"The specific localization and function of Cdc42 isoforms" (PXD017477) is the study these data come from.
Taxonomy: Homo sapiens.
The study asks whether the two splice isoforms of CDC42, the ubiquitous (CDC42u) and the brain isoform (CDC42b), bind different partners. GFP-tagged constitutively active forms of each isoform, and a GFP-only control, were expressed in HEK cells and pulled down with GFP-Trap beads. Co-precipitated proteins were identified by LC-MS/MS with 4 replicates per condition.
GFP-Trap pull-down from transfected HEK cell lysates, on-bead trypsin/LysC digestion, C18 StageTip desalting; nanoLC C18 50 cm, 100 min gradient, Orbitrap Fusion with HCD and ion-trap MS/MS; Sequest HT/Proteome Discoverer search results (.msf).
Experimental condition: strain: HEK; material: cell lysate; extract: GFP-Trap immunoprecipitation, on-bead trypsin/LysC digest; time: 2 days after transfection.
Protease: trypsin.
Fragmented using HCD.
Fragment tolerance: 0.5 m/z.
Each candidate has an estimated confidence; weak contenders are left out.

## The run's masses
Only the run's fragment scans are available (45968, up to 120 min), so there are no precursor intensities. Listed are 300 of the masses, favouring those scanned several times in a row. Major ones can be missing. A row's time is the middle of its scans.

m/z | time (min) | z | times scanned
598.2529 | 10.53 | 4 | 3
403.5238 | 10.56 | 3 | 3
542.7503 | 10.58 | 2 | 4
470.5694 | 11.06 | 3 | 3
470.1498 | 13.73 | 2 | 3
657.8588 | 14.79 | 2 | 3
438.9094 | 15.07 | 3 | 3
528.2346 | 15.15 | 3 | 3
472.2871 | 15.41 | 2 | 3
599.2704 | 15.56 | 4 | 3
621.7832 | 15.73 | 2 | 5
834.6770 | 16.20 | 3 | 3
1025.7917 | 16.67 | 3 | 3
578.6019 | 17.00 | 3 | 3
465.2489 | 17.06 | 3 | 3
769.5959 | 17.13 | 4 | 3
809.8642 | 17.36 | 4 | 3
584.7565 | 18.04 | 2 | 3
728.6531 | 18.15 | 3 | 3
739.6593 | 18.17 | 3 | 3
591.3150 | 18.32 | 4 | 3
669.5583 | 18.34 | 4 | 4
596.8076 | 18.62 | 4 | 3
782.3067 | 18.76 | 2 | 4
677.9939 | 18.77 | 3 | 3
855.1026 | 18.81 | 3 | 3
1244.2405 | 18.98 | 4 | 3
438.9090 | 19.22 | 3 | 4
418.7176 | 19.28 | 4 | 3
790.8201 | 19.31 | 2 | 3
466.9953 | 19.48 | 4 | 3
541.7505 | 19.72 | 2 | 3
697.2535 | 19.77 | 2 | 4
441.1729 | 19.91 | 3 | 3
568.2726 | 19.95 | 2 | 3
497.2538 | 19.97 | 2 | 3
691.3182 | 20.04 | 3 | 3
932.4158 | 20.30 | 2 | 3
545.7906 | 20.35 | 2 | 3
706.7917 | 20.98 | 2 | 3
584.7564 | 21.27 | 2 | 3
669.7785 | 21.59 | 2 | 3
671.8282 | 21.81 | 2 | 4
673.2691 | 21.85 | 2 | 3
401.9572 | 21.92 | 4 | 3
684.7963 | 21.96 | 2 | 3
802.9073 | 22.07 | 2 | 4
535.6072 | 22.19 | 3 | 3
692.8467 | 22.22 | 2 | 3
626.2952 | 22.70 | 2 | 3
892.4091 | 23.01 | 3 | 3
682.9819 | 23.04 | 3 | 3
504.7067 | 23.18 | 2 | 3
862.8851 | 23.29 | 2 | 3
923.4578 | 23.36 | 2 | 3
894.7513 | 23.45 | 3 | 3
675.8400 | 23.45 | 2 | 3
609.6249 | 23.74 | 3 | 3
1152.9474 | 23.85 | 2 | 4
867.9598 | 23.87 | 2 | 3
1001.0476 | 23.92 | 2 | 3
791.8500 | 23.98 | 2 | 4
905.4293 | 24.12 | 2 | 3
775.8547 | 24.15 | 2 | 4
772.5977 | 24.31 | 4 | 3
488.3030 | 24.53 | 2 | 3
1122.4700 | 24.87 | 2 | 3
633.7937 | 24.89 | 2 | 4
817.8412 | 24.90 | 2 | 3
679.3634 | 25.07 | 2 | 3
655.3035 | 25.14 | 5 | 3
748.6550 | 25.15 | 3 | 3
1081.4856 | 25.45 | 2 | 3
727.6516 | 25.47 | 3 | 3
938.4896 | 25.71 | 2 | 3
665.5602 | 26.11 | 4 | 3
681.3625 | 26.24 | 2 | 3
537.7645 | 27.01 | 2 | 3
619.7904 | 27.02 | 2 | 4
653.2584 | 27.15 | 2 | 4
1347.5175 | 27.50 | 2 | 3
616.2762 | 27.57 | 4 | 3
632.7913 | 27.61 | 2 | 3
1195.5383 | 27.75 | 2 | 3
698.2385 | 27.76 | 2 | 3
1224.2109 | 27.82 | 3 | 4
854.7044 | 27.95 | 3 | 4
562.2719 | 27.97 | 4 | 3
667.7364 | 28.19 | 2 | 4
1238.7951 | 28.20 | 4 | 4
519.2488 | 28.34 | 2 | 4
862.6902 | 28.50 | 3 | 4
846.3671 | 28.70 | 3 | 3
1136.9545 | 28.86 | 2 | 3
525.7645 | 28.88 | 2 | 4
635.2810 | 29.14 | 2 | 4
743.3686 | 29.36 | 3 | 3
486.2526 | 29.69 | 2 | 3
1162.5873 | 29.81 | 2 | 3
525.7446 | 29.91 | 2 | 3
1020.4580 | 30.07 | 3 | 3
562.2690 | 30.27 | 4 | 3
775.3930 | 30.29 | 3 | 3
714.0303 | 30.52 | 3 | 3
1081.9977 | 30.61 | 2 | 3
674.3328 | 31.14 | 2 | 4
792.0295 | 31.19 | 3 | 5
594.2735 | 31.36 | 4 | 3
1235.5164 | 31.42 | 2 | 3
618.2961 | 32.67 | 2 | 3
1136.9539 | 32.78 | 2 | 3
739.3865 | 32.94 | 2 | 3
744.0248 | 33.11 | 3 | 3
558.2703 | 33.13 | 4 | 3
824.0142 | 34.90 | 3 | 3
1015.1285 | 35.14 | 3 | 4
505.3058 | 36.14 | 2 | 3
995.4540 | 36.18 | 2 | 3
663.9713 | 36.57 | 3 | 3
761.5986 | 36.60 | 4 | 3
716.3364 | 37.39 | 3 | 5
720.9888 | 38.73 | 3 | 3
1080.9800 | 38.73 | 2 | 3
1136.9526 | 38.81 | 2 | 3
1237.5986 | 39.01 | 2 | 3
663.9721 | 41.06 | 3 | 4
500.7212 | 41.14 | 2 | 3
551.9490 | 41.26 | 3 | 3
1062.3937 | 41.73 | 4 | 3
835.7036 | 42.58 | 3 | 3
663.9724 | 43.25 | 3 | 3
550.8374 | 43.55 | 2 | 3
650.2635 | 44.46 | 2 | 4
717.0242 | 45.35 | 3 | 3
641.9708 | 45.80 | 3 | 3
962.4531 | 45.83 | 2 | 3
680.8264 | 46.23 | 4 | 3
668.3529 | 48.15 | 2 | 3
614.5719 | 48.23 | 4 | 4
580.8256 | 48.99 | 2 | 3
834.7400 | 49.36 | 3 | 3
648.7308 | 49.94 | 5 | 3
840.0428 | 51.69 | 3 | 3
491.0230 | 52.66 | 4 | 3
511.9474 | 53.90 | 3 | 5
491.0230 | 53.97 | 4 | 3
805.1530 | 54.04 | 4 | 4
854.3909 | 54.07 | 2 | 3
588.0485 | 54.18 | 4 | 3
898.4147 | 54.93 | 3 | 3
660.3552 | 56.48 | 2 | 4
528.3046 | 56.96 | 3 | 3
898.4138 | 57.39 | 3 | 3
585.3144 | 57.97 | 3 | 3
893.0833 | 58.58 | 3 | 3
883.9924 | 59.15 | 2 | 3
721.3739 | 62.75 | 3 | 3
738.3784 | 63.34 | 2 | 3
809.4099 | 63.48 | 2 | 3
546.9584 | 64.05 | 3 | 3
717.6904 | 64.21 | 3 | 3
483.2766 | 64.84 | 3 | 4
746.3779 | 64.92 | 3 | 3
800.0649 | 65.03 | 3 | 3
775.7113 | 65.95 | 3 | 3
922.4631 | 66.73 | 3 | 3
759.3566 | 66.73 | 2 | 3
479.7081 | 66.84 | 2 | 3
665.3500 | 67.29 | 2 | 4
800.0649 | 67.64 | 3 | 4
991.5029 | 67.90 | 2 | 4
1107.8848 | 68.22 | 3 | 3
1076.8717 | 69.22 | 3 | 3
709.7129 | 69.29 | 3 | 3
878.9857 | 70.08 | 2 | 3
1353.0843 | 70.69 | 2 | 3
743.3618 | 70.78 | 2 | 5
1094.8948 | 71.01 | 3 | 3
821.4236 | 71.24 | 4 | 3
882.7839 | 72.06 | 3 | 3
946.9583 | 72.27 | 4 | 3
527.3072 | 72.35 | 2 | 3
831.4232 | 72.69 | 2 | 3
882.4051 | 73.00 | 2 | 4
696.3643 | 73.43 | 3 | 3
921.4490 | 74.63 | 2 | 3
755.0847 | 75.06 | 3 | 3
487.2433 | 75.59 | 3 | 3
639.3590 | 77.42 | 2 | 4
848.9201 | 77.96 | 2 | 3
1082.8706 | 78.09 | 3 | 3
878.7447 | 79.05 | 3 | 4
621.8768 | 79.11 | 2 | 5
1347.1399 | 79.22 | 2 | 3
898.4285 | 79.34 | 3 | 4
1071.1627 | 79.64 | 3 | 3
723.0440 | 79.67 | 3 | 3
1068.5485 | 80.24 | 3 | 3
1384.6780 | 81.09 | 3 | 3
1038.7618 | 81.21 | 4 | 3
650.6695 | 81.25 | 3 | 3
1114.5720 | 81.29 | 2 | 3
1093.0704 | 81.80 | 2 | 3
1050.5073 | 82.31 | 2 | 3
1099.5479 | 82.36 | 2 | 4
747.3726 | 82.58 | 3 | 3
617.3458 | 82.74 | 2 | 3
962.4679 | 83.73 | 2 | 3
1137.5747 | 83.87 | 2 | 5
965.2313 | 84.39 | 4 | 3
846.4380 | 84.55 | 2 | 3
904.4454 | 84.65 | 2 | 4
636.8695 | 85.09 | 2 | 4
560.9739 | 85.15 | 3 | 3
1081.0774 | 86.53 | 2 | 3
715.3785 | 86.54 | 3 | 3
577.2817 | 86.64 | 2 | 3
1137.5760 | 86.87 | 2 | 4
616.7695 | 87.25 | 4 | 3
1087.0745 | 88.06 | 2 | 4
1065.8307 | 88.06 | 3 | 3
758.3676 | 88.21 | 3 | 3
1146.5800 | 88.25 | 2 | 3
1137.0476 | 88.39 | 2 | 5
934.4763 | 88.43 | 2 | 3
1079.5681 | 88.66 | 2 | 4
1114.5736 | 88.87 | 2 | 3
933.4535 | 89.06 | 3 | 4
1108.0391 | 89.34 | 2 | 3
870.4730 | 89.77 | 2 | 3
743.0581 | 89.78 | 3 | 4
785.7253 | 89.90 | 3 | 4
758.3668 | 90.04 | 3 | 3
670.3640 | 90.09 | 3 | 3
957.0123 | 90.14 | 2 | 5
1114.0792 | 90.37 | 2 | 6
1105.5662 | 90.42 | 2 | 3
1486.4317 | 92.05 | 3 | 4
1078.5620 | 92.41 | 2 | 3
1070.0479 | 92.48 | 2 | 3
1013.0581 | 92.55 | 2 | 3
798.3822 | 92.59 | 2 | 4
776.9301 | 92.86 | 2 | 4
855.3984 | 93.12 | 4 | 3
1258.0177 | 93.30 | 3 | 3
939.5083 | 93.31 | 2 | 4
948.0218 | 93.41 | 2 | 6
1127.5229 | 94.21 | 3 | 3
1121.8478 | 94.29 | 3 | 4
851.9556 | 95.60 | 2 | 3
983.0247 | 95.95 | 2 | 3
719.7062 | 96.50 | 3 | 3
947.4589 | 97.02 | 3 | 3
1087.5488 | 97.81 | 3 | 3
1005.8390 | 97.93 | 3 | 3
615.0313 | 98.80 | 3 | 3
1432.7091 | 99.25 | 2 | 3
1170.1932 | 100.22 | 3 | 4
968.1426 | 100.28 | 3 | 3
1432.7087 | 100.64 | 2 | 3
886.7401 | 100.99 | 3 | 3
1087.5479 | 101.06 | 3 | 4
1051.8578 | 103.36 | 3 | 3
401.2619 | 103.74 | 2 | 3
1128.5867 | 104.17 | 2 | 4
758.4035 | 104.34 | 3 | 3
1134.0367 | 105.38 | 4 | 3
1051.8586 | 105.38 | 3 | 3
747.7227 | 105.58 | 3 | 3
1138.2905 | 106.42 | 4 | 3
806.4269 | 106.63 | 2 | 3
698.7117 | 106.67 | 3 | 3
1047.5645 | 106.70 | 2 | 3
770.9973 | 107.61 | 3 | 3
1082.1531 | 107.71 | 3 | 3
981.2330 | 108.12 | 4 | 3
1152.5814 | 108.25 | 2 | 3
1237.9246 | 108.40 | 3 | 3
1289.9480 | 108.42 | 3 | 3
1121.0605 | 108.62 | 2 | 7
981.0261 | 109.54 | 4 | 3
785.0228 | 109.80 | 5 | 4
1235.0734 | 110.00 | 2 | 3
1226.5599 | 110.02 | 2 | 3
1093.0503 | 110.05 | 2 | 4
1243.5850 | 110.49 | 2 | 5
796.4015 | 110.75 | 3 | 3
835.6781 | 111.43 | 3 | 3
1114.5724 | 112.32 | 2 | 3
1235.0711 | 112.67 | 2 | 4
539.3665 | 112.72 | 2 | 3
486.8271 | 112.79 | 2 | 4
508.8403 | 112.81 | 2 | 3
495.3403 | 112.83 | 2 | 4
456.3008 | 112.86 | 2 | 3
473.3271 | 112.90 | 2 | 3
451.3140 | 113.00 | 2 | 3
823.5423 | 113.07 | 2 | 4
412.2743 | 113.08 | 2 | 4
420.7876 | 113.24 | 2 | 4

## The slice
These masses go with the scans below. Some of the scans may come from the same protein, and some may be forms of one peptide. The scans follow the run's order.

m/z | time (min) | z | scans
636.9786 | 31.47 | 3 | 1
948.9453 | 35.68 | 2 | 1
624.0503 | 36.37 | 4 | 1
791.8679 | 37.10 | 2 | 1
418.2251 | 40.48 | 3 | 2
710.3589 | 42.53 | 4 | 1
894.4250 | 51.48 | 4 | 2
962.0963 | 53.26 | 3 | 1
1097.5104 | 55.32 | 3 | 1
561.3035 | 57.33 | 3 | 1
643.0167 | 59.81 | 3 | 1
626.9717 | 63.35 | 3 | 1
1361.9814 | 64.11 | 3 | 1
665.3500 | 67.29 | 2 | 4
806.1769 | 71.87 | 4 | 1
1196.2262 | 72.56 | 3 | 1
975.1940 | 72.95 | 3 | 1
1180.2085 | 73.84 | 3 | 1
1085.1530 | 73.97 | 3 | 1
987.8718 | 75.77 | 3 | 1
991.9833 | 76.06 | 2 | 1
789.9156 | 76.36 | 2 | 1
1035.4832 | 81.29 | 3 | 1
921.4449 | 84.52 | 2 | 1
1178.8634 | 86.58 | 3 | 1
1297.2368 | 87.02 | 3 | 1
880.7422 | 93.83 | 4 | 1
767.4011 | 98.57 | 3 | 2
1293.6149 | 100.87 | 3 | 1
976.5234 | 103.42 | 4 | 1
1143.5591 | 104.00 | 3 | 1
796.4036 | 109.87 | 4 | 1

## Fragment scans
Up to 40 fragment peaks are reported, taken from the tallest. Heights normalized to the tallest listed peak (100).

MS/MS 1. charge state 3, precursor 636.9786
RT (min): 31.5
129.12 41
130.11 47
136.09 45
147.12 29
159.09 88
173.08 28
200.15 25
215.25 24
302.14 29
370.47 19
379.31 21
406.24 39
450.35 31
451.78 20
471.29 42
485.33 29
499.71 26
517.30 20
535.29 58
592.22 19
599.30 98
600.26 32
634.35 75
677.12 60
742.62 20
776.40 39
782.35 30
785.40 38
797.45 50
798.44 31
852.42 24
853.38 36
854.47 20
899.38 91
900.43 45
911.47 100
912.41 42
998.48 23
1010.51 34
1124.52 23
Best candidate: NRAEQWNVNYVETSAK - almost certain
From: Ras-related protein Ral-A (RALA, P11233)
Assignments: y8 (911.47); b5 (599.30); b7 (899.38); immonium W (159.09); y6 (634.35); y5 (535.29); y7 (797.45); b7 iso1 (900.43); immonium Y (136.09); y8 iso1 (912.41); b4 (471.29); y1-H2O (129.12); y4 (406.24); b6 (785.40); y9 (1010.51); b5 iso1 (600.26); b7++ (450.35); y7 iso1 (798.44); y1 (147.12); b8++ (499.71); y2-H2O (200.15); b8 (998.48); y10 (1124.52); y5-H2O (517.30)

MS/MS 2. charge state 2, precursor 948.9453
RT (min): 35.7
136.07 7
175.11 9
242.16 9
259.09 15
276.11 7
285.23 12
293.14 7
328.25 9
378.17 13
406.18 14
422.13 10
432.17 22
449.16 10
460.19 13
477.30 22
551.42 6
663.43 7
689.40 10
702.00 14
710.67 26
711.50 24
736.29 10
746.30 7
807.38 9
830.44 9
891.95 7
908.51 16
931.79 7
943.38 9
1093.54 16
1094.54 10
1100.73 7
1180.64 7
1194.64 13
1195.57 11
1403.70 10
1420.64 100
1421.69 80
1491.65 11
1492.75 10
Best candidate: GSNFAPETGQTAGQFQTR - almost certain
From: Aryl hydrocarbon receptor nuclear translocator (ARNT, P27540)
Assignments: y13 (1420.64); y13 iso1 (1421.69); b5 (477.30); y10 (1093.54); y8 (908.51); b3 (259.09); y13-H2O++ (702.00); b4 (406.18); b5-NH3 (460.19); y11 (1194.64); a4 (378.17); y11 iso1 (1195.57); y14 (1491.65); y10 iso1 (1094.54); y6 (736.29); a5 (449.16); y13-NH3 (1403.70); y14 iso1 (1492.75); y7 (807.38); b3-NH3 (242.16); y1 (175.11); y2 (276.11); y14++ (746.30); y4 (551.42)

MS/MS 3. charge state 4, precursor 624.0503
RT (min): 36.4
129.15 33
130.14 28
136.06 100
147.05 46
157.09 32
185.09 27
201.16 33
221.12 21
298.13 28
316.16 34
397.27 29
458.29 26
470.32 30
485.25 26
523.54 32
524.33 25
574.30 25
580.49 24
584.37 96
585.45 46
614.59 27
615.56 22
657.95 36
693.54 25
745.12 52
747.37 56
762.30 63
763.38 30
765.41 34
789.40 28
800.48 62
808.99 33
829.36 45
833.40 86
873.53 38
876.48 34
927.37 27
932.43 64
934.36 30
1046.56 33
Best candidate: RLTVNYEQCASGVHGPEGFHYK as its M+1 isotope - highly likely
From: Interferon-induced, double-stranded RNA-activated protein kinase (EIF2AK2, P19525)
Assignments: immonium Y (136.06); b5 (584.37); b6 (747.37); y14++ (745.12); y1 (147.05); b5 iso1 (585.45); y16++ (873.53); y12++ (657.95); b7 (876.48); a1 or y1-H2O (129.15); y15++ (808.99); y8 (934.36); b4 (470.32); y4++ (298.13); y11++ or b17+++ (614.59); y13++ (693.54)

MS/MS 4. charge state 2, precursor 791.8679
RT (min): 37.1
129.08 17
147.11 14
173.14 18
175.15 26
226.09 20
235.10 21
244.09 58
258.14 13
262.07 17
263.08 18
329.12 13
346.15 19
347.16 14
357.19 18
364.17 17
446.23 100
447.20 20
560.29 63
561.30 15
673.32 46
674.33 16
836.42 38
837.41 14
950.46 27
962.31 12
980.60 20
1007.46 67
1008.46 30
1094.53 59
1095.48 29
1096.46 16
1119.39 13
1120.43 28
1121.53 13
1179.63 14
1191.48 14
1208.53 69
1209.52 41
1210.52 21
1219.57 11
Best candidate: SSSLNSGNYLNPACR - highly likely
From: Sex comb on midleg-like protein 2 (SCML2, Q9UQR0)
Assignments: y4 (446.23); y11 (1208.53); y9 (1007.46); y5 (560.29); y10 (1094.53); b3-H2O (244.09); y6 (673.32); y11 iso1 (1209.52); y7 (836.42); y9 iso1 (1008.46); y10 iso1 (1095.48); b11-NH3 (1120.43); y8 (950.46); y1 or b2 (175.15); y4 iso1 (447.20); b4-H2O (357.19); b3 (262.07); y6 iso1 (674.33); y5 iso1 (561.30); y7 iso1 (837.41); y11-NH3 (1191.48); a2 (147.11); b11-NH3 iso1 (1121.53)

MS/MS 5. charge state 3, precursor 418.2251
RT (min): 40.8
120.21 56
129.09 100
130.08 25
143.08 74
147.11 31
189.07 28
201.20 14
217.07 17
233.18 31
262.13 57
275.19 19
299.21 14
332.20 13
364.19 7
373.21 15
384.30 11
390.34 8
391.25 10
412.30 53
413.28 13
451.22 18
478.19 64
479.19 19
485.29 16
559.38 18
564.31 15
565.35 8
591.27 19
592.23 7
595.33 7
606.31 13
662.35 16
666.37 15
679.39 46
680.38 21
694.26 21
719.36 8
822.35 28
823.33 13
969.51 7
Best candidate: KAVLFCLSEDK - highly likely
From: Cofilin-1 (CFL1, P23528)
Assignments: y1-H2O (129.09); y4 (478.19); y2 (262.13); immonium F (120.21); b4 (412.30); y1 (147.11); y6 (694.26); y5 (591.27); y4 iso1 (479.19); b5 (559.38); b6 (662.35); y3-H2O (373.21); b3 (299.21); b4 iso1 (413.28); a4 (384.30); y3 (391.25); y5 iso1 (592.23)

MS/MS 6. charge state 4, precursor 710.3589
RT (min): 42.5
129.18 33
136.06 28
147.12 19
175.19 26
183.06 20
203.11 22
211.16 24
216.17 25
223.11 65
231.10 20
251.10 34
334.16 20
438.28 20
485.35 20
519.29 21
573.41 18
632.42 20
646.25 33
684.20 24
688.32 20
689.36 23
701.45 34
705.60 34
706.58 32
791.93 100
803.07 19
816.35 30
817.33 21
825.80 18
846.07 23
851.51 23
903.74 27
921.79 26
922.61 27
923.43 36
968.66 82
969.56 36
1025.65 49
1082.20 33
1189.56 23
Best candidate: SYNTPLLNPVQEHEAEGAAAGGTSIRR - highly likely
From: Proline-rich protein 5 (PRR5, P85299)
Assignments: y23+++ (791.93); y19++ (968.66); a2 (223.11); y20++ (1025.65); b2 (251.10); y19+++ (646.25); y21++ (1082.20); immonium Y (136.06); y1 (175.19); y20+++ (684.20); y6 (689.36); a4 (438.28); y5 (632.42); b14-H2O++ (803.07); y24+++ (825.80); y12++ (573.41)

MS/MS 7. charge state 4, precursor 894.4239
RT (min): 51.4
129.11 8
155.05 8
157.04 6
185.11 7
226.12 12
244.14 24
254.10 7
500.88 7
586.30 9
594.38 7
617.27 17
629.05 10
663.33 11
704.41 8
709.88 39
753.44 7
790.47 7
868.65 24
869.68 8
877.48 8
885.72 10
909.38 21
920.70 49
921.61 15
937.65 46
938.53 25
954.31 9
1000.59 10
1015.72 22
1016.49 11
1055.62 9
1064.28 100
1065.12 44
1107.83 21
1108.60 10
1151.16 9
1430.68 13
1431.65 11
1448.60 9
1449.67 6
Best candidate: SDSHGLSSSLTDSSSPGVGASCRPSSQPIMSQSLPK - highly likely
From: SLIT-ROBO Rho GTPase-activating protein 2 (SRGAP2, O75044)
Assignments: y21++ (1064.28); y18++ (937.65); y21+++ (709.88); y2 (244.14); y20++ (1015.72); y22++ (1107.83); y17++ (909.38); b15-H2O (1430.68); y2-H2O (226.12); b15-H2O iso1 (1431.65); y9 (1000.59); b15 (1448.60); y23++ (1151.16); y1-H2O (129.11); b12++ (594.38); y9++ (500.88); y7 (790.47); b2-H2O (185.11); b8-H2O (753.44)

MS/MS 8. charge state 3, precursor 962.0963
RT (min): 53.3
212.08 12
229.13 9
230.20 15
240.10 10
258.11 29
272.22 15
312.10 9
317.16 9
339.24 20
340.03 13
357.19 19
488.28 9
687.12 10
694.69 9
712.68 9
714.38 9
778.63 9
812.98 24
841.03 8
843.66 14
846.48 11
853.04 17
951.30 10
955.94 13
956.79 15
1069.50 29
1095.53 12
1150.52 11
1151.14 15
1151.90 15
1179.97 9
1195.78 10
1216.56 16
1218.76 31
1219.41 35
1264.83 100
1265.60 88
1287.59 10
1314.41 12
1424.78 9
Best candidate: QEVPMYTDSEPRQEVPMYTDSEPR - highly likely
From: Constitutive coactivator of peroxisome proliferator-activated receptor gamma (FAM120B, Q96EK7)
Assignments: y21++ (1264.83); b2 (258.11); b3-H2O (339.24); b3 (357.19); y14++ (853.04); y2 (272.22); a2 (230.20); y21+++ (843.66); y22++ (1314.41); y9 (1095.53); y19++ (1150.52); b2-H2O (240.10); y4 (488.28)

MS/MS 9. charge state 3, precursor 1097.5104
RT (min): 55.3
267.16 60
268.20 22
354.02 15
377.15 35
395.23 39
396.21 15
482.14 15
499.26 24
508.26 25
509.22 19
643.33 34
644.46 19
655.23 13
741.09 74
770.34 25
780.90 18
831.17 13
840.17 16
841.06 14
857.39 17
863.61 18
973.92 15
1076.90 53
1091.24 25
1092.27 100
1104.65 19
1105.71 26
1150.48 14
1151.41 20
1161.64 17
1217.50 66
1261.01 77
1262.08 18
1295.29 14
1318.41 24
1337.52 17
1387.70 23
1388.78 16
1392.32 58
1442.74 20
Best candidate: HEQIFDSPQGPNFN[Deamidated]GPHGPGNQSFSNPLNR - about even; alternatively HEQIFDSPQGPNFNGPHGPGNQSFSNPLNR as its M+1 isotope - less likely; alternatively HEQIFDSPQGPNFNGPHGPGNQSFSN[Deamidated]PLNR - less likely; alternatively HEQIFDSPQGPN[Deamidated]FNGPHGPGNQSFSNPLNR - less likely
From: Pre-mRNA cleavage complex 2 protein Pcf11 (PCF11, O94913), if the peptide is right
Assignments (first sequence): y24++ (1261.01); y23++ (1217.50); b2 (267.16); y26++ (1392.32); y20++ (1076.90); b3 (395.23); b3-H2O (377.15); b6 (770.34); b4 (508.26); y4 (499.26); y13 (1387.70); b7 (857.39); y16++ (840.17); y13 iso1 (1388.78); b3 iso1 (396.21); b5 (655.23)

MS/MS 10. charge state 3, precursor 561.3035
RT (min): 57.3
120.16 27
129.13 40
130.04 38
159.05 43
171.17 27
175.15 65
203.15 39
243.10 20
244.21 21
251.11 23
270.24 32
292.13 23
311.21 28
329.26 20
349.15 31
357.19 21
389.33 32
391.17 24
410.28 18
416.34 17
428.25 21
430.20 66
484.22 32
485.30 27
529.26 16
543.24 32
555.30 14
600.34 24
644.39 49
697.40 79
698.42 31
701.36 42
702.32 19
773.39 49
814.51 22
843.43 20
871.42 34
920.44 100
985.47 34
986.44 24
Best candidate: RWMVAGLGNPGLPGTR - almost certain
From: Peptidyl-tRNA hydrolase (PTRH1, Q86Y79)
Assignments: y7 (697.40); y4 (430.20); y1 (175.15); b5 (644.39); immonium W (159.05); b6 (701.36); a1 (129.13); b8 (871.42); b9 (985.47); y5 (543.24); b9-H2O++ (484.22); y7++ (349.15); y7 iso1 (698.42); y6 (600.34); b9 iso1 (986.44); b7 (814.51); b6 iso1 (702.32)

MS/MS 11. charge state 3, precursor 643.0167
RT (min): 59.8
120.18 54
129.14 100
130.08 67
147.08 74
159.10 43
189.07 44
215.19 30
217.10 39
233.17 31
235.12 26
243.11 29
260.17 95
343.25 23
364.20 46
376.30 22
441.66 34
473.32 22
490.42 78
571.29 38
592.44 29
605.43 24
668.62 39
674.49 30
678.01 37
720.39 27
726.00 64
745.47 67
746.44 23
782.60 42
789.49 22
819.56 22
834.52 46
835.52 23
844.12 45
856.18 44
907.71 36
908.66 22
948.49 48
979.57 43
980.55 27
Best candidate: LCFLDKVEPHATIAEIK - highly likely
From: Very-long-chain enoyl-CoA reductase (TECR, Q9NZ01)
Assignments: y1-H2O (129.14); y2 (260.17); y9++ (490.42); y1 (147.08); y7 (745.47); y13++ (726.00); immonium F (120.18); b8 (948.49); b15++ (834.52); b3 (364.20); a2 (189.07); y15++ (856.18); y9 (979.57); y14++ (782.60); b2 (217.10); y12++ (668.62); y15+++ (571.29); b12++ (678.01); y16++ (907.71); y8++ (441.66); y6 (674.49); y2-NH3 (243.11); b6 (720.39); y9 iso1 (980.55); y16+++ (605.43); y7 iso1 (746.44); b7 (819.56)

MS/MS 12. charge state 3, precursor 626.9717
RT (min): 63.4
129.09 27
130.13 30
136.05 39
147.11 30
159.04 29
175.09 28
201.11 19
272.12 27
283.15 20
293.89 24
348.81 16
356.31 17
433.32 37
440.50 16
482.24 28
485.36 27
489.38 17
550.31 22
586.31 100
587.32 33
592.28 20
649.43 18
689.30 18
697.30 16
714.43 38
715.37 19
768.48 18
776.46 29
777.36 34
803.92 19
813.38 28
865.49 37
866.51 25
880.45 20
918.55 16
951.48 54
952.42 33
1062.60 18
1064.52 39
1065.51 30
Best candidate: DSSQGPCEPLPGPLTQPR - highly likely
From: Protein transport protein Sec16A (SEC16A, O15027)
Assignments: y8++ (433.32); y8 (865.49); y1 (175.09); y2 (272.12); y8 iso1 (866.51); y7 (768.48); y6++ (356.31)

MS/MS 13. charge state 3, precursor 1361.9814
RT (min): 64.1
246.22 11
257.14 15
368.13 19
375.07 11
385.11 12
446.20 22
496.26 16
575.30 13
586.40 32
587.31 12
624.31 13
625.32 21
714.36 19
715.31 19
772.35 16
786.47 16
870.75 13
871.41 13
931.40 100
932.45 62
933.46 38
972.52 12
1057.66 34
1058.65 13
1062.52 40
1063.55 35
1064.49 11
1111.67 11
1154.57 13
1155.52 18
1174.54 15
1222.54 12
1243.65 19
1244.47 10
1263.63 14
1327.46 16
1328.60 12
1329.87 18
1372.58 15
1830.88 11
Best candidate: TQHEEFVTSLAQQQQQQQQQQQQLQMPQMEAEVK as its M+1 isotope - more likely than not; alternatively TQHEEFVTSLAQ[Deamidated]QQQQQQQQQQQLQMPQMEAEVK - less likely
From: Calcium homeostasis endoplasmic reticulum protein (CHERP, Q8IWX8), if the peptide is right
Assignments (first sequence): y8 (931.40); y8 iso1 (932.45); y9 (1062.52); y9 iso1 (1063.55); y4 (446.20); b5 (625.32); b11 (1243.65); b10-NH3 (1155.52); b6 (772.35); b4 (496.26); b10-H2O (1154.57); y5 (575.30); b7 (871.41); b8 or y16++ (972.52); y2 (246.22); b11 iso1 (1244.47)

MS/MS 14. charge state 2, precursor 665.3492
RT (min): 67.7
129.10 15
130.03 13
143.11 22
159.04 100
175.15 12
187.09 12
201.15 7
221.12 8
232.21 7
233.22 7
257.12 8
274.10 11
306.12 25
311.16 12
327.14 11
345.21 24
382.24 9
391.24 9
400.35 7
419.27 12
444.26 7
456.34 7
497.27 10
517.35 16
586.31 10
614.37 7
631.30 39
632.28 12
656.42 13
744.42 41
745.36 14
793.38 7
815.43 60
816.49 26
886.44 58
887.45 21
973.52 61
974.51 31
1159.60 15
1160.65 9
Best candidate: GIWSAALNGDLGR - almost certain
From: Ankyrin repeat domain-containing protein 39 (ANKRD39, Q53RE8)
Assignments: immonium W (159.04); y10 (973.52); y8 (815.43); y9 (886.44); y7 (744.42); y6 (631.30); y10 iso1 (974.51); y8 iso1 (816.49); y3 (345.21); a2 (143.11); y9 iso1 (887.45); y5 (517.35); y11 (1159.60); y7 iso1 (745.36); precursor-H2O++ (656.42); y6 iso1 (632.28); y1 (175.15); y3-H2O (327.14); b5-H2O (497.27); b6 (586.31); y11 iso1 (1160.65); b4 (444.26); y6-NH3 (614.37); y2 (232.21)

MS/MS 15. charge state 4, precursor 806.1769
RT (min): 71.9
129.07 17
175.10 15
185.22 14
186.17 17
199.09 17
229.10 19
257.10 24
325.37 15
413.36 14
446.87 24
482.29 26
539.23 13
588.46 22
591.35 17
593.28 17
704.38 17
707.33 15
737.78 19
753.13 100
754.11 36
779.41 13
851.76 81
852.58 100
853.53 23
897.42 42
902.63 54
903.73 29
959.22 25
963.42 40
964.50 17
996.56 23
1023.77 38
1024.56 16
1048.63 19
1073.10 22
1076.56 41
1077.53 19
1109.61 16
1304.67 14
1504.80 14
Best candidate: QGAPPAAGQGGALVELTPTPGGLALVSPYHTHR as its M+1 isotope - highly likely
From: Uncharacterized protein C1orf50 (C1orf50, Q9BV19)
Assignments: y14++ (753.13); y16++ (851.76); y17++ (902.63); y7 (897.42); b13 (1076.56); b12 (963.42); y19++ (1023.77); b12++ (482.29); y18++ (959.22); b3 (257.10); b11++ (446.87); y8 (996.56); b14++ (588.46); y20++ (1073.10); a3 (229.10); b13 iso1 (1077.53); b3++ (129.07); b7 (593.28); y13++ (704.38); b2 (186.17); y9 (1109.61); y1 (175.10); y14 (1504.80); y3 (413.36); b15 (1304.67)

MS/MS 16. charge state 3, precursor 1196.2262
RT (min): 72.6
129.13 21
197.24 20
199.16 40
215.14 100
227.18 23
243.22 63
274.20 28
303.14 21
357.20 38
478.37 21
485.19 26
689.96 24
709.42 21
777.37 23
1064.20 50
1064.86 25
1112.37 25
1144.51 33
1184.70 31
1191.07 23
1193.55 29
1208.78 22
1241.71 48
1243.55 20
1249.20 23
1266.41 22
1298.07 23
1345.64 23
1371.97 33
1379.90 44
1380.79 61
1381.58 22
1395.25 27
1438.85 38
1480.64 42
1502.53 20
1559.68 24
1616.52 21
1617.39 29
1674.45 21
Best candidate: LLGADSATVFNIQEPEEETANQEYKVSSCEQR as its M+1 isotope - about even
From: Palladin (PALLD, Q8WX93), if the peptide is right
Assignments: b25-H2O++ (1380.79); y18++ (1064.20); y23++ (1379.90); a2 (199.16); b26++ (1438.85); b12-H2O (1184.70); b2 (227.18); y21++ (1249.20); y28++ (1616.52); y6 (709.42); y2 (303.14)

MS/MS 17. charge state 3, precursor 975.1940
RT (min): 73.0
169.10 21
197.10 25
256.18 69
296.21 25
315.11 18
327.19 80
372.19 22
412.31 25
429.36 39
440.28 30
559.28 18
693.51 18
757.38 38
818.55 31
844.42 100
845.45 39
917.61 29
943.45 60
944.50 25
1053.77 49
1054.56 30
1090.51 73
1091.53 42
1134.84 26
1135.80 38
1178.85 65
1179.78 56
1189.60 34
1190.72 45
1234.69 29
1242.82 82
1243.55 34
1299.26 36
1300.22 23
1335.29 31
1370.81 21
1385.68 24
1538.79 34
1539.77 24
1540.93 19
Best candidate: AALALQSYPRPTTPAPVVFVSAEQGGPAK - almost certain
From: F-box only protein 46 (FBXO46, Q6PJ61)
Assignments: y9 (844.42); y24++ (1242.82); b4 (327.19); y11 (1090.51); b3 (256.18); y23++ (1178.85); y10 (943.45); y21++ (1053.77); y11 iso1 (1091.53); y5 (429.36); y9 iso1 (845.45); y8 (757.38); y25++ (1299.26); b15 (1538.79); y12 (1189.60); b16++ (818.55); b5 (440.28); b18++ (917.61); y22++ (1134.84); a5 or y5-NH3 (412.31); y10 iso1 (944.50); y14 (1385.68); b15 iso1 (1539.77); y4 (372.19); b13 (1370.81); y14++ (693.51); y3 (315.11)

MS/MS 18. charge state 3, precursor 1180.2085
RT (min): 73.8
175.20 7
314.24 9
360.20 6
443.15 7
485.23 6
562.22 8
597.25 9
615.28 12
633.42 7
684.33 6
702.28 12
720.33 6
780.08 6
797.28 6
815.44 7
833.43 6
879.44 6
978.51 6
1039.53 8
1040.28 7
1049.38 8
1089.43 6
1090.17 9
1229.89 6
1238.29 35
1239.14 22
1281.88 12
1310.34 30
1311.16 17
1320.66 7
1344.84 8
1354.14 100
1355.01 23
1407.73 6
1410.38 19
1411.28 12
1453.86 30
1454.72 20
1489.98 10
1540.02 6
Best candidate: TTEETASISGSPAESSCQVEHSSALAVEELGFER - highly likely
From: Ubiquitin carboxyl-terminal hydrolase MINDY-3 (MINDY3, Q9H8M7)
Assignments: y23++ (1238.29); y25++ (1310.34); y28++ (1453.86); y27++ (1410.38); b7-H2O (702.28); y24++ (1281.88); b6-H2O (615.28); b3-H2O (314.24); b5 (562.22); y26-H2O++ (1344.84); y9 (1049.38); b8-H2O (815.44); b4-H2O (443.15); b6 (633.42); y12 (1320.66); b7 (720.33); b8 (833.43); y13 (1407.73); y7 (879.44); y20++ (1089.43); y30++ (1540.02); y8 (978.51)

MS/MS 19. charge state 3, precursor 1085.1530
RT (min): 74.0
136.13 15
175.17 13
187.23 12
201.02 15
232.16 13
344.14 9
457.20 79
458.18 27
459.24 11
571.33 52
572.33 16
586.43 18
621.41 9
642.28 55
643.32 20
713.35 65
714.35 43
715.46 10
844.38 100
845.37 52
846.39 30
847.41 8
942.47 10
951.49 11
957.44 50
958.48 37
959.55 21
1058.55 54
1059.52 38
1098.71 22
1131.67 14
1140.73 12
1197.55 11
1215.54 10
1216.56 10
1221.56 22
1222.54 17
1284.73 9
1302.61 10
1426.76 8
Best candidate: DLDGTCSLHTTASTLDDDGNYTIMAANPQGR - highly likely
From: Palladin (PALLD, Q8WX93)
Assignments: y8 (844.38); y4 (457.20); y7 (713.35); y6 (642.28); y10 (1058.55); y8 iso1 (845.37); y5 (571.33); y9 (957.44); y10 iso1 (1059.52); y9 iso1 (958.48); y4 iso1 (458.18); b21++ (1098.71); y11 (1221.56); y6 iso1 (643.32); y11 iso1 (1222.54); y5 iso1 (572.33); a2 or b4++ (201.02); immonium Y (136.13); y1 (175.17); y2 (232.16); b12-H2O (1197.55); b9 (942.47); b12 (1215.54); b13 (1302.61); b3 (344.14)

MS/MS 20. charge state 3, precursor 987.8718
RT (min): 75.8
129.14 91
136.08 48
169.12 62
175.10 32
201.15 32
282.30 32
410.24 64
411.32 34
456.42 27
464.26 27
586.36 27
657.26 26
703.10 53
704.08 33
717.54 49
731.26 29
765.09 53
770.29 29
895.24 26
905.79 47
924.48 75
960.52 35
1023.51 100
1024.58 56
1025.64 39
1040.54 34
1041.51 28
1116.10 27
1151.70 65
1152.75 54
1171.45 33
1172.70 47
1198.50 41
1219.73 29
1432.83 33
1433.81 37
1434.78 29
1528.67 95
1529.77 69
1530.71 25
Best candidate: MPSRPELLVKPALPDGSLVIQASEGPMK as its M+1 isotope - highly likely
From: Apoptosis-stimulating of p53 protein 2 (TP53BP2, Q13625)
Assignments: b9 (1023.51); y15 (1528.67); y1-H2O (129.14); b8 (924.48); y15 iso1 (1529.77); b10 (1151.70); b9 iso1 (1024.58); b10 iso1 (1152.75); y15++ (765.09); y11 (1172.70); y18++ (905.79); b13 iso1 (1433.81); y9 (960.52); b13 (1432.83); a2 (201.15); b17++ or b26+++ (895.24)

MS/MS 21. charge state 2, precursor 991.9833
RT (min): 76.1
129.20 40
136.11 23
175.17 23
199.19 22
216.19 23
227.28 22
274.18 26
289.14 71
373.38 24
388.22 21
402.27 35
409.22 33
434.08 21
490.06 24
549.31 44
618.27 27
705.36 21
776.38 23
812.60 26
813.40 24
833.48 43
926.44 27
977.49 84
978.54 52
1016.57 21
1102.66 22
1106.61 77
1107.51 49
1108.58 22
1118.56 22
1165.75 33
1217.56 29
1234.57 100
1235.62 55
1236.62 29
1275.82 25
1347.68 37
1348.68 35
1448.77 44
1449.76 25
Best candidate: DTNGFTIQEGSGQVFLGGR - almost certain
From: Beta-alanine-activating enzyme (AASDH, Q4L235)
Assignments: y12 (1234.57); y10 (977.49); y11 (1106.61); y3 (289.14); y12 iso1 (1235.62); y10 iso1 (978.54); y11 iso1 (1107.51); y14 (1448.77); y5 (549.31); y8 (833.48); y13 (1347.68); y13 iso1 (1348.68); y4 (402.27); y12-NH3 (1217.56); b6-H2O (618.27); y14 iso1 (1449.76); y7 (776.38); y1 (175.17); b2-H2O (199.19); b4 (388.22)

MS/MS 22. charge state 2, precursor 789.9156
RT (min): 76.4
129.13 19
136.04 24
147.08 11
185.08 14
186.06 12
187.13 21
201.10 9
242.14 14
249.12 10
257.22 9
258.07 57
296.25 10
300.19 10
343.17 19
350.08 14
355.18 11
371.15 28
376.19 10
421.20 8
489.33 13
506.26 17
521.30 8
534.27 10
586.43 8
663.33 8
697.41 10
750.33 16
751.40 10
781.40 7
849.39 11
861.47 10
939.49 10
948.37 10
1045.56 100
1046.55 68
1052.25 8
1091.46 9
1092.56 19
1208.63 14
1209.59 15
Best candidate: ADALYPVVSAASICAK - highly likely
From: Ribonuclease H2 subunit A (RNASEH2A, O75792)
Assignments: y11 (1045.56); y11 iso1 (1046.55); b3 (258.07); b4 (371.15); immonium Y (136.04); b2 (187.13); a4 (343.17); y1-H2O (129.13); a5 (506.26); y8 (750.33); y12 (1208.63); y1 (147.08); y9 (849.39); y8++ (376.19); y8 iso1 (751.40); b5 (534.27); y10 (948.37); y2-NH3 (201.10); y5 (521.30); y7 (663.33)

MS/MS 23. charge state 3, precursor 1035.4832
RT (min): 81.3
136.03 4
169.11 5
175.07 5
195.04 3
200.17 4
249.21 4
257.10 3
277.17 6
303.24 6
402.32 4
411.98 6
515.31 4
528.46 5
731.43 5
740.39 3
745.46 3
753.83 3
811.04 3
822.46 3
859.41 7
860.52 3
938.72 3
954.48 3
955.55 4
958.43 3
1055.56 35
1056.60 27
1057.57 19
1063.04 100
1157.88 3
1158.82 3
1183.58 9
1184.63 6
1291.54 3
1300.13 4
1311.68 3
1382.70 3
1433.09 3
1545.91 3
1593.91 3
Best candidate: FEFQPHMGDMASQLCAQQPVQSELVQR - highly likely
From: SLIT-ROBO Rho GTPase-activating protein 2 (SRGAP2, O75044) (or a close relative)
Assignments: y9 (1055.56); y9 iso1 (1056.60); y10 (1183.58); y7 (859.41); b2 (277.17); y10 iso1 (1184.63); y2 (303.24); y6 (731.43); y1 (175.07); y9++ (528.46); y4 (515.31); y3 (402.32); y8 (958.43); y7 iso1 (860.52); y11 (1311.68); y12 (1382.70); b11 (1291.54); b13++ (753.83)

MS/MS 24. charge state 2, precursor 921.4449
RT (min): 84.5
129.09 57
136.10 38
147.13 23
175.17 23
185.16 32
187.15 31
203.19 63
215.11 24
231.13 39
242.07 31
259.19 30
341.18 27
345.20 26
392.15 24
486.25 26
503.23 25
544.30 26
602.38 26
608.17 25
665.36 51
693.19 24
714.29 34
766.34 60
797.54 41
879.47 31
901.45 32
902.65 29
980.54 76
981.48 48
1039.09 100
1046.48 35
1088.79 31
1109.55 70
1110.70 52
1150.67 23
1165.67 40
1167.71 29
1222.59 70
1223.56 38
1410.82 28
Best candidate: MVNSGMLETITGCISTGK - highly likely
From: Serine/threonine-protein kinase RIO3 (RIOK3, O14730)
Assignments: y10 (980.54); y11 (1109.55); y12 (1222.59); a2 (203.19); y8 (766.34); y1-H2O (129.09); y11 iso1 (1110.70); y7 (665.36); y10 iso1 (981.48); b2 (231.13); y12 iso1 (1223.56); y2-NH3 (187.15); y9 (879.47); y14 (1410.82); b6-H2O (602.38); b3 (345.20); y6 (608.17); y4 (392.15); y1 (147.13)

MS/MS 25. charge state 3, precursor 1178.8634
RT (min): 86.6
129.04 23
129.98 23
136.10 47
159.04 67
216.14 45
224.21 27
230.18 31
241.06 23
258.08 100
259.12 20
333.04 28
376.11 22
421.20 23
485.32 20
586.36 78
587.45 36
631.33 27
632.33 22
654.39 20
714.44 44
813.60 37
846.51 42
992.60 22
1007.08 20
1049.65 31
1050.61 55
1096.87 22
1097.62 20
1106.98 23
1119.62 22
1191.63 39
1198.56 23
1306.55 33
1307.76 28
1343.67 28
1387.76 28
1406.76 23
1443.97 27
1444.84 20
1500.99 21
Best candidate: WAYNNSDGGTAWISQESFDVDETDSGAGLKWK - highly likely
From: DNA fragmentation factor subunit alpha (DFFA, O00273)
Assignments: b2 (258.08); immonium W (159.04); immonium Y (136.10); y8 (846.51); y11 (1191.63); y12 (1306.55); a2 (230.18); y19++ (1049.65); y2 (333.04); y5 (631.33); y27++ or b27-H2O++ (1443.97); y1-H2O (129.04); y20++ (1106.98); b3 (421.20); y28++ (1500.99)

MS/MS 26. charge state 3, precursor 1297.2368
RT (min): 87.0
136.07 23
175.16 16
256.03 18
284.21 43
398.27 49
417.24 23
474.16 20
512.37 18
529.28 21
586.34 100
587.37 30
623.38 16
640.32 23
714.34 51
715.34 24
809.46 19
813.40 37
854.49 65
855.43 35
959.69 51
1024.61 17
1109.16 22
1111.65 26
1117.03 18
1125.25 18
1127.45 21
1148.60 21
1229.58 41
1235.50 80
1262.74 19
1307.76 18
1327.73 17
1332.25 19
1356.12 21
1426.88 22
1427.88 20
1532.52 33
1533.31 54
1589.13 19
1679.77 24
Best candidate: DAPWNNQPDAAWNSQFEGPWNSQHEQPPWGGGQR as its M+1 isotope - about even; alternatively DAPWNNQPDAAWNSQFEGPWN[Deamidated]SQHEQPPWGGGQR - less likely; alternatively DAPWNNQPDAAWNSQFEGPWNSQ[Deamidated]HEQPPWGGGQR - less likely; alternatively DAPWNNQPDAAWN[Deamidated]SQFEGPWNSQHEQPPWGGGQR - less likely
From: Calcium homeostasis endoplasmic reticulum protein (CHERP, Q8IWX8), if the peptide is right
Assignments (first sequence): y8 (854.49); y17++ (959.69); b3 (284.21); y8 iso1 (855.43); y27++ (1532.52); y10 (1111.65); y17+++ (640.32); y4 (417.24); y5 (474.16); b7-NH3 (809.46); y1 (175.16)

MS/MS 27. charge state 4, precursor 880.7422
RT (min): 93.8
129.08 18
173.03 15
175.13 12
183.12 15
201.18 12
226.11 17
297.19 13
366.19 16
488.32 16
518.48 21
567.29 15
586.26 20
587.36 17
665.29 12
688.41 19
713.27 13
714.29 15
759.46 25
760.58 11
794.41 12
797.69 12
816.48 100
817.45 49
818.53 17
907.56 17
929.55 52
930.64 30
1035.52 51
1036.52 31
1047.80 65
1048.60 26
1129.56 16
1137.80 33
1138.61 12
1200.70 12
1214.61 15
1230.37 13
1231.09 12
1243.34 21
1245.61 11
Best candidate: TLAHLEELQPLPQRPSPWPQASLLGATVTVLR as its M+1 isotope - highly likely
From: Integrator complex assembly factor BRAT1 (BRAT1, Q6PJG6)
Assignments: y8 (816.48); b18++ (1047.80); y9 (929.55); b9 (1035.52); y8 iso1 (817.45); y21++ (1137.80); b9 iso1 (1036.52); y9 iso1 (930.64); y7 (759.46); b9++ (518.48); y6 (688.41); b8 (907.56); y5 (587.36); y4 (488.32); y11 (1129.56); b10++ (567.29); b22-H2O++ (1230.37); b7 (794.41); b6 (665.29); y1 (175.13); y12 (1200.70); b11 (1245.61); y7 iso1 (760.58)

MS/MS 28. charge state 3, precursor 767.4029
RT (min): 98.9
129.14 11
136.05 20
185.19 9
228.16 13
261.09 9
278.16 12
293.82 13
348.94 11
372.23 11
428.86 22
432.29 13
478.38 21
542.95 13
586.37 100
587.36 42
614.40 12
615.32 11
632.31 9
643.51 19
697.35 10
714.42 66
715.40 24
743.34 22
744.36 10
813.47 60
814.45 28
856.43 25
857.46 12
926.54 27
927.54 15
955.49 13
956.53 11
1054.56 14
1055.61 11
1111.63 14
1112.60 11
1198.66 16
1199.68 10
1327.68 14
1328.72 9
Best candidate: GKADAGPSGQGDSVSIGKVVSTPGK as its M+1 isotope - less likely; alternatively IAQSEAELISDEAQADLALRR as its M+1 isotope - less likely
From: G protein-regulated inducer of neurite outgrowth 1 (GPRIN1, Q7Z2K8), if the peptide is right
Assignments (first sequence): y12++ (586.37); b16++ (714.42); b11 (926.54); b19++ (856.43); b17++ (743.34); y21+++ (643.51); b11 iso1 (927.54); y11-H2O (1054.56); y21-H2O++ (955.49); b14++ (614.40); y1-H2O or b3++ (129.14); b4 (372.23); y11-H2O iso1 (1055.61)

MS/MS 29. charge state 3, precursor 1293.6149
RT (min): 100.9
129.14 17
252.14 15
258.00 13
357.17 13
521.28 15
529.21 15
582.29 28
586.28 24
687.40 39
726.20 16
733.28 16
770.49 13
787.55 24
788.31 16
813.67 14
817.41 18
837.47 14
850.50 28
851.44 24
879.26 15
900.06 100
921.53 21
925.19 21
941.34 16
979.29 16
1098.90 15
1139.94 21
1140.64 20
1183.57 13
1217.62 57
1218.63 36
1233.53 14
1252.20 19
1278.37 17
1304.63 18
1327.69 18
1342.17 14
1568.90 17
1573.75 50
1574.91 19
Best candidate: TSQFGVGSFQTPSSFSSM[Oxidation]SLPGAPTASPGAAAYPSLTNR as its M+1 isotope - highly likely
From: Aryl hydrocarbon receptor nuclear translocator (ARNT, P27540)
Assignments: y19++ (900.06); y12 (1217.62); y16 (1573.75); y6 (687.40); y12 iso1 (1218.63); y7 (850.50); y16++ (787.55); y8 (921.53); b11 (1140.64); b25++ (1252.20); y16 iso1 (1574.91); y13 (1304.63); b5 (521.28); y4++ (252.14)

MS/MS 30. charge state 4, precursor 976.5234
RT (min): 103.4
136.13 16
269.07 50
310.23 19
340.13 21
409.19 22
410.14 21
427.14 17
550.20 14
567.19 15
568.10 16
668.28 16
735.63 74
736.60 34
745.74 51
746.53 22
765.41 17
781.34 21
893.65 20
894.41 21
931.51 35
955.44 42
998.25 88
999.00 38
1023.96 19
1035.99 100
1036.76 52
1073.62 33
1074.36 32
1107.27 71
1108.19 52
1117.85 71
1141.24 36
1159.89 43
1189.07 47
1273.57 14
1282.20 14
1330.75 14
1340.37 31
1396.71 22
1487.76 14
Best candidate: no peptide assigned

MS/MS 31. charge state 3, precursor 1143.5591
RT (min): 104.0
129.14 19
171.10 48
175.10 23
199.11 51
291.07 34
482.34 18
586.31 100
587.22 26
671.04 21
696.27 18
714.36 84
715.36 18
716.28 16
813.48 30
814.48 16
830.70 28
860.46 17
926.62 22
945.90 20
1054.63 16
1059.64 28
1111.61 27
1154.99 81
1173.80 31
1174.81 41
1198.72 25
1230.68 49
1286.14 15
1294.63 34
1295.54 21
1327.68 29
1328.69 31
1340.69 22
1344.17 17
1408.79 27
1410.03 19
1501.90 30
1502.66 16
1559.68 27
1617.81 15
Best candidate: VVLDGEEVQIDILDTAGQ[Deamidated]EDYAAIRDNYFR - about even; alternatively VVLDGEEVQIDILDTAGQEDYAAIRDN[Deamidated]YFR - less likely; alternatively VVLDGEEVQ[Deamidated]IDILDTAGQEDYAAIRDNYFR - less likely
From: Ras-related protein Ral-A (RALA, P11233) (or a close relative), if the peptide is right
Assignments (first sequence): y5 (714.36); b2 (199.11); y21++ (1230.68); a2 (171.10); y22++ (1294.63); y20++ (1173.80); a8 (813.48); y26++ (1501.90); y24++ (1408.79); y27++ (1559.68); y1 (175.10); y16++ (945.90); y5 iso1 (715.36); y5-H2O (696.27); y23++ (1344.17); y8 (1054.63)

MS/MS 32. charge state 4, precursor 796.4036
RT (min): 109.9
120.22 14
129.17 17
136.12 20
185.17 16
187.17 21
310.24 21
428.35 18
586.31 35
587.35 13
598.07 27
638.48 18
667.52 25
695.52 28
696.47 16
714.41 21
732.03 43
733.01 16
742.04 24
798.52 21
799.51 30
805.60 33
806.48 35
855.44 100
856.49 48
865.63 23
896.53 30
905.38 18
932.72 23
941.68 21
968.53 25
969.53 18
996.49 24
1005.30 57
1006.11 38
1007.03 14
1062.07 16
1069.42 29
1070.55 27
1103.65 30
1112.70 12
Best candidate: LSSLSDPVSERRVGEQDSAPTQEKPTSPGK - highly likely
From: Sorbin and SH3 domain-containing protein 1 (SORBS1, Q9BX66)
Assignments: y6 (586.31); b8 (799.51); b26+++ (932.72); y2-NH3 (187.17); y7 (714.41); y1-H2O (129.17); y6 iso1 (587.35)

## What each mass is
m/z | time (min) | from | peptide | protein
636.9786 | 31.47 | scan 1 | NRAEQWNVNYVETSAK | RALA
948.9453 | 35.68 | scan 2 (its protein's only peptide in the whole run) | GSNFAPETGQTAGQFQTR | ARNT (rests on one peptide)
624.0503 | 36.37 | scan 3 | RLTVNYEQCASGVHGPEGFHYK as its M+1 isotope | EIF2AK2
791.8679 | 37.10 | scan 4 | SSSLNSGNYLNPACR | SCML2
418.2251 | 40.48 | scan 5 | KAVLFCLSEDK | CFL1
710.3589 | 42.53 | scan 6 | SYNTPLLNPVQEHEAEGAAAGGTSIRR | PRR5
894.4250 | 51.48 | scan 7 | SDSHGLSSSLTDSSSPGVGASCRPSSQPIMSQSLPK | SRGAP2
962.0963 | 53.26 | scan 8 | QEVPMYTDSEPRQEVPMYTDSEPR | FAM120B
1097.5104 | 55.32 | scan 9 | HEQIFDSPQGPNFN[Deamidated]GPHGPGNQSFSNPLNR (uncertain) | PCF11, if the peptide is right
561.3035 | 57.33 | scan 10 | RWMVAGLGNPGLPGTR | PTRH1
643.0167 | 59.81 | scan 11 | LCFLDKVEPHATIAEIK | TECR
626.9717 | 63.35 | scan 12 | DSSQGPCEPLPGPLTQPR | SEC16A
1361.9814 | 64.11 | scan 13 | TQHEEFVTSLAQQQQQQQQQQQQLQMPQMEAEVK as its M+1 isotope (uncertain) | CHERP, if the peptide is right
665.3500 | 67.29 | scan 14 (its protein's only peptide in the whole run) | GIWSAALNGDLGR | ANKRD39 (rests on one peptide)
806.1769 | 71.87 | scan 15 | QGAPPAAGQGGALVELTPTPGGLALVSPYHTHR as its M+1 isotope | C1orf50
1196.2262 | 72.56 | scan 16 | LLGADSATVFNIQEPEEETANQEYKVSSCEQR as its M+1 isotope (uncertain) | PALLD, if the peptide is right
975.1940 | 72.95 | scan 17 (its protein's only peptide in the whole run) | AALALQSYPRPTTPAPVVFVSAEQGGPAK | FBXO46 (rests on one peptide)
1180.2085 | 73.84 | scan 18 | TTEETASISGSPAESSCQVEHSSALAVEELGFER | MINDY3
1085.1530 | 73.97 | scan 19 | DLDGTCSLHTTASTLDDDGNYTIMAANPQGR | PALLD
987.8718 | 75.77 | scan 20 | MPSRPELLVKPALPDGSLVIQASEGPMK as its M+1 isotope | TP53BP2
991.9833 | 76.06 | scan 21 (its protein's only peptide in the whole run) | DTNGFTIQEGSGQVFLGGR | AASDH (rests on one peptide)
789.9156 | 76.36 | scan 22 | ADALYPVVSAASICAK | RNASEH2A
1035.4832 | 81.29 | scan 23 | FEFQPHMGDMASQLCAQQPVQSELVQR | SRGAP2 (or a close relative)
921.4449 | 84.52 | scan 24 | MVNSGMLETITGCISTGK | RIOK3
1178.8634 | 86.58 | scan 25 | WAYNNSDGGTAWISQESFDVDETDSGAGLKWK | DFFA
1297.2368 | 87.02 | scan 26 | DAPWNNQPDAAWNSQFEGPWNSQHEQPPWGGGQR as its M+1 isotope (only a guess) | CHERP, if the peptide is right
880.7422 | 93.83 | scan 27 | TLAHLEELQPLPQRPSPWPQASLLGATVTVLR as its M+1 isotope | BRAT1
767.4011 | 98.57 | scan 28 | GKADAGPSGQGDSVSIGKVVSTPGK as its M+1 isotope (only a guess) | GPRIN1, if the peptide is right
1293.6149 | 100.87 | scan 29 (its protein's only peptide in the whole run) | TSQFGVGSFQTPSSFSSM[Oxidation]SLPGAPTASPGAAAYPSLTNR as its M+1 isotope | ARNT (rests on one peptide)
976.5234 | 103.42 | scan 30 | unknown | -
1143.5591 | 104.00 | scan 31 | VVLDGEEVQIDILDTAGQ[Deamidated]EDYAAIRDNYFR (only a guess) | RALA (or a close relative), if the peptide is right
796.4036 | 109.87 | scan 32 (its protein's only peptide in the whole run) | LSSLSDPVSERRVGEQDSAPTQEKPTSPGK | SORBS1 (rests on one peptide)

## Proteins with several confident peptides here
- Scans 2 and 29: 2 peptides of Aryl hydrocarbon receptor nuclear translocator (ARNT, P27540). These scans cover residues 662-718 of its 789 residues.
- Scans 7 and 23: 2 peptides of SLIT-ROBO Rho GTPase-activating protein 2 (SRGAP2, O75044). These scans cover residues 343-369 and 852-887 of its 1071 residues. 1 of the peptides could also come from a close relative.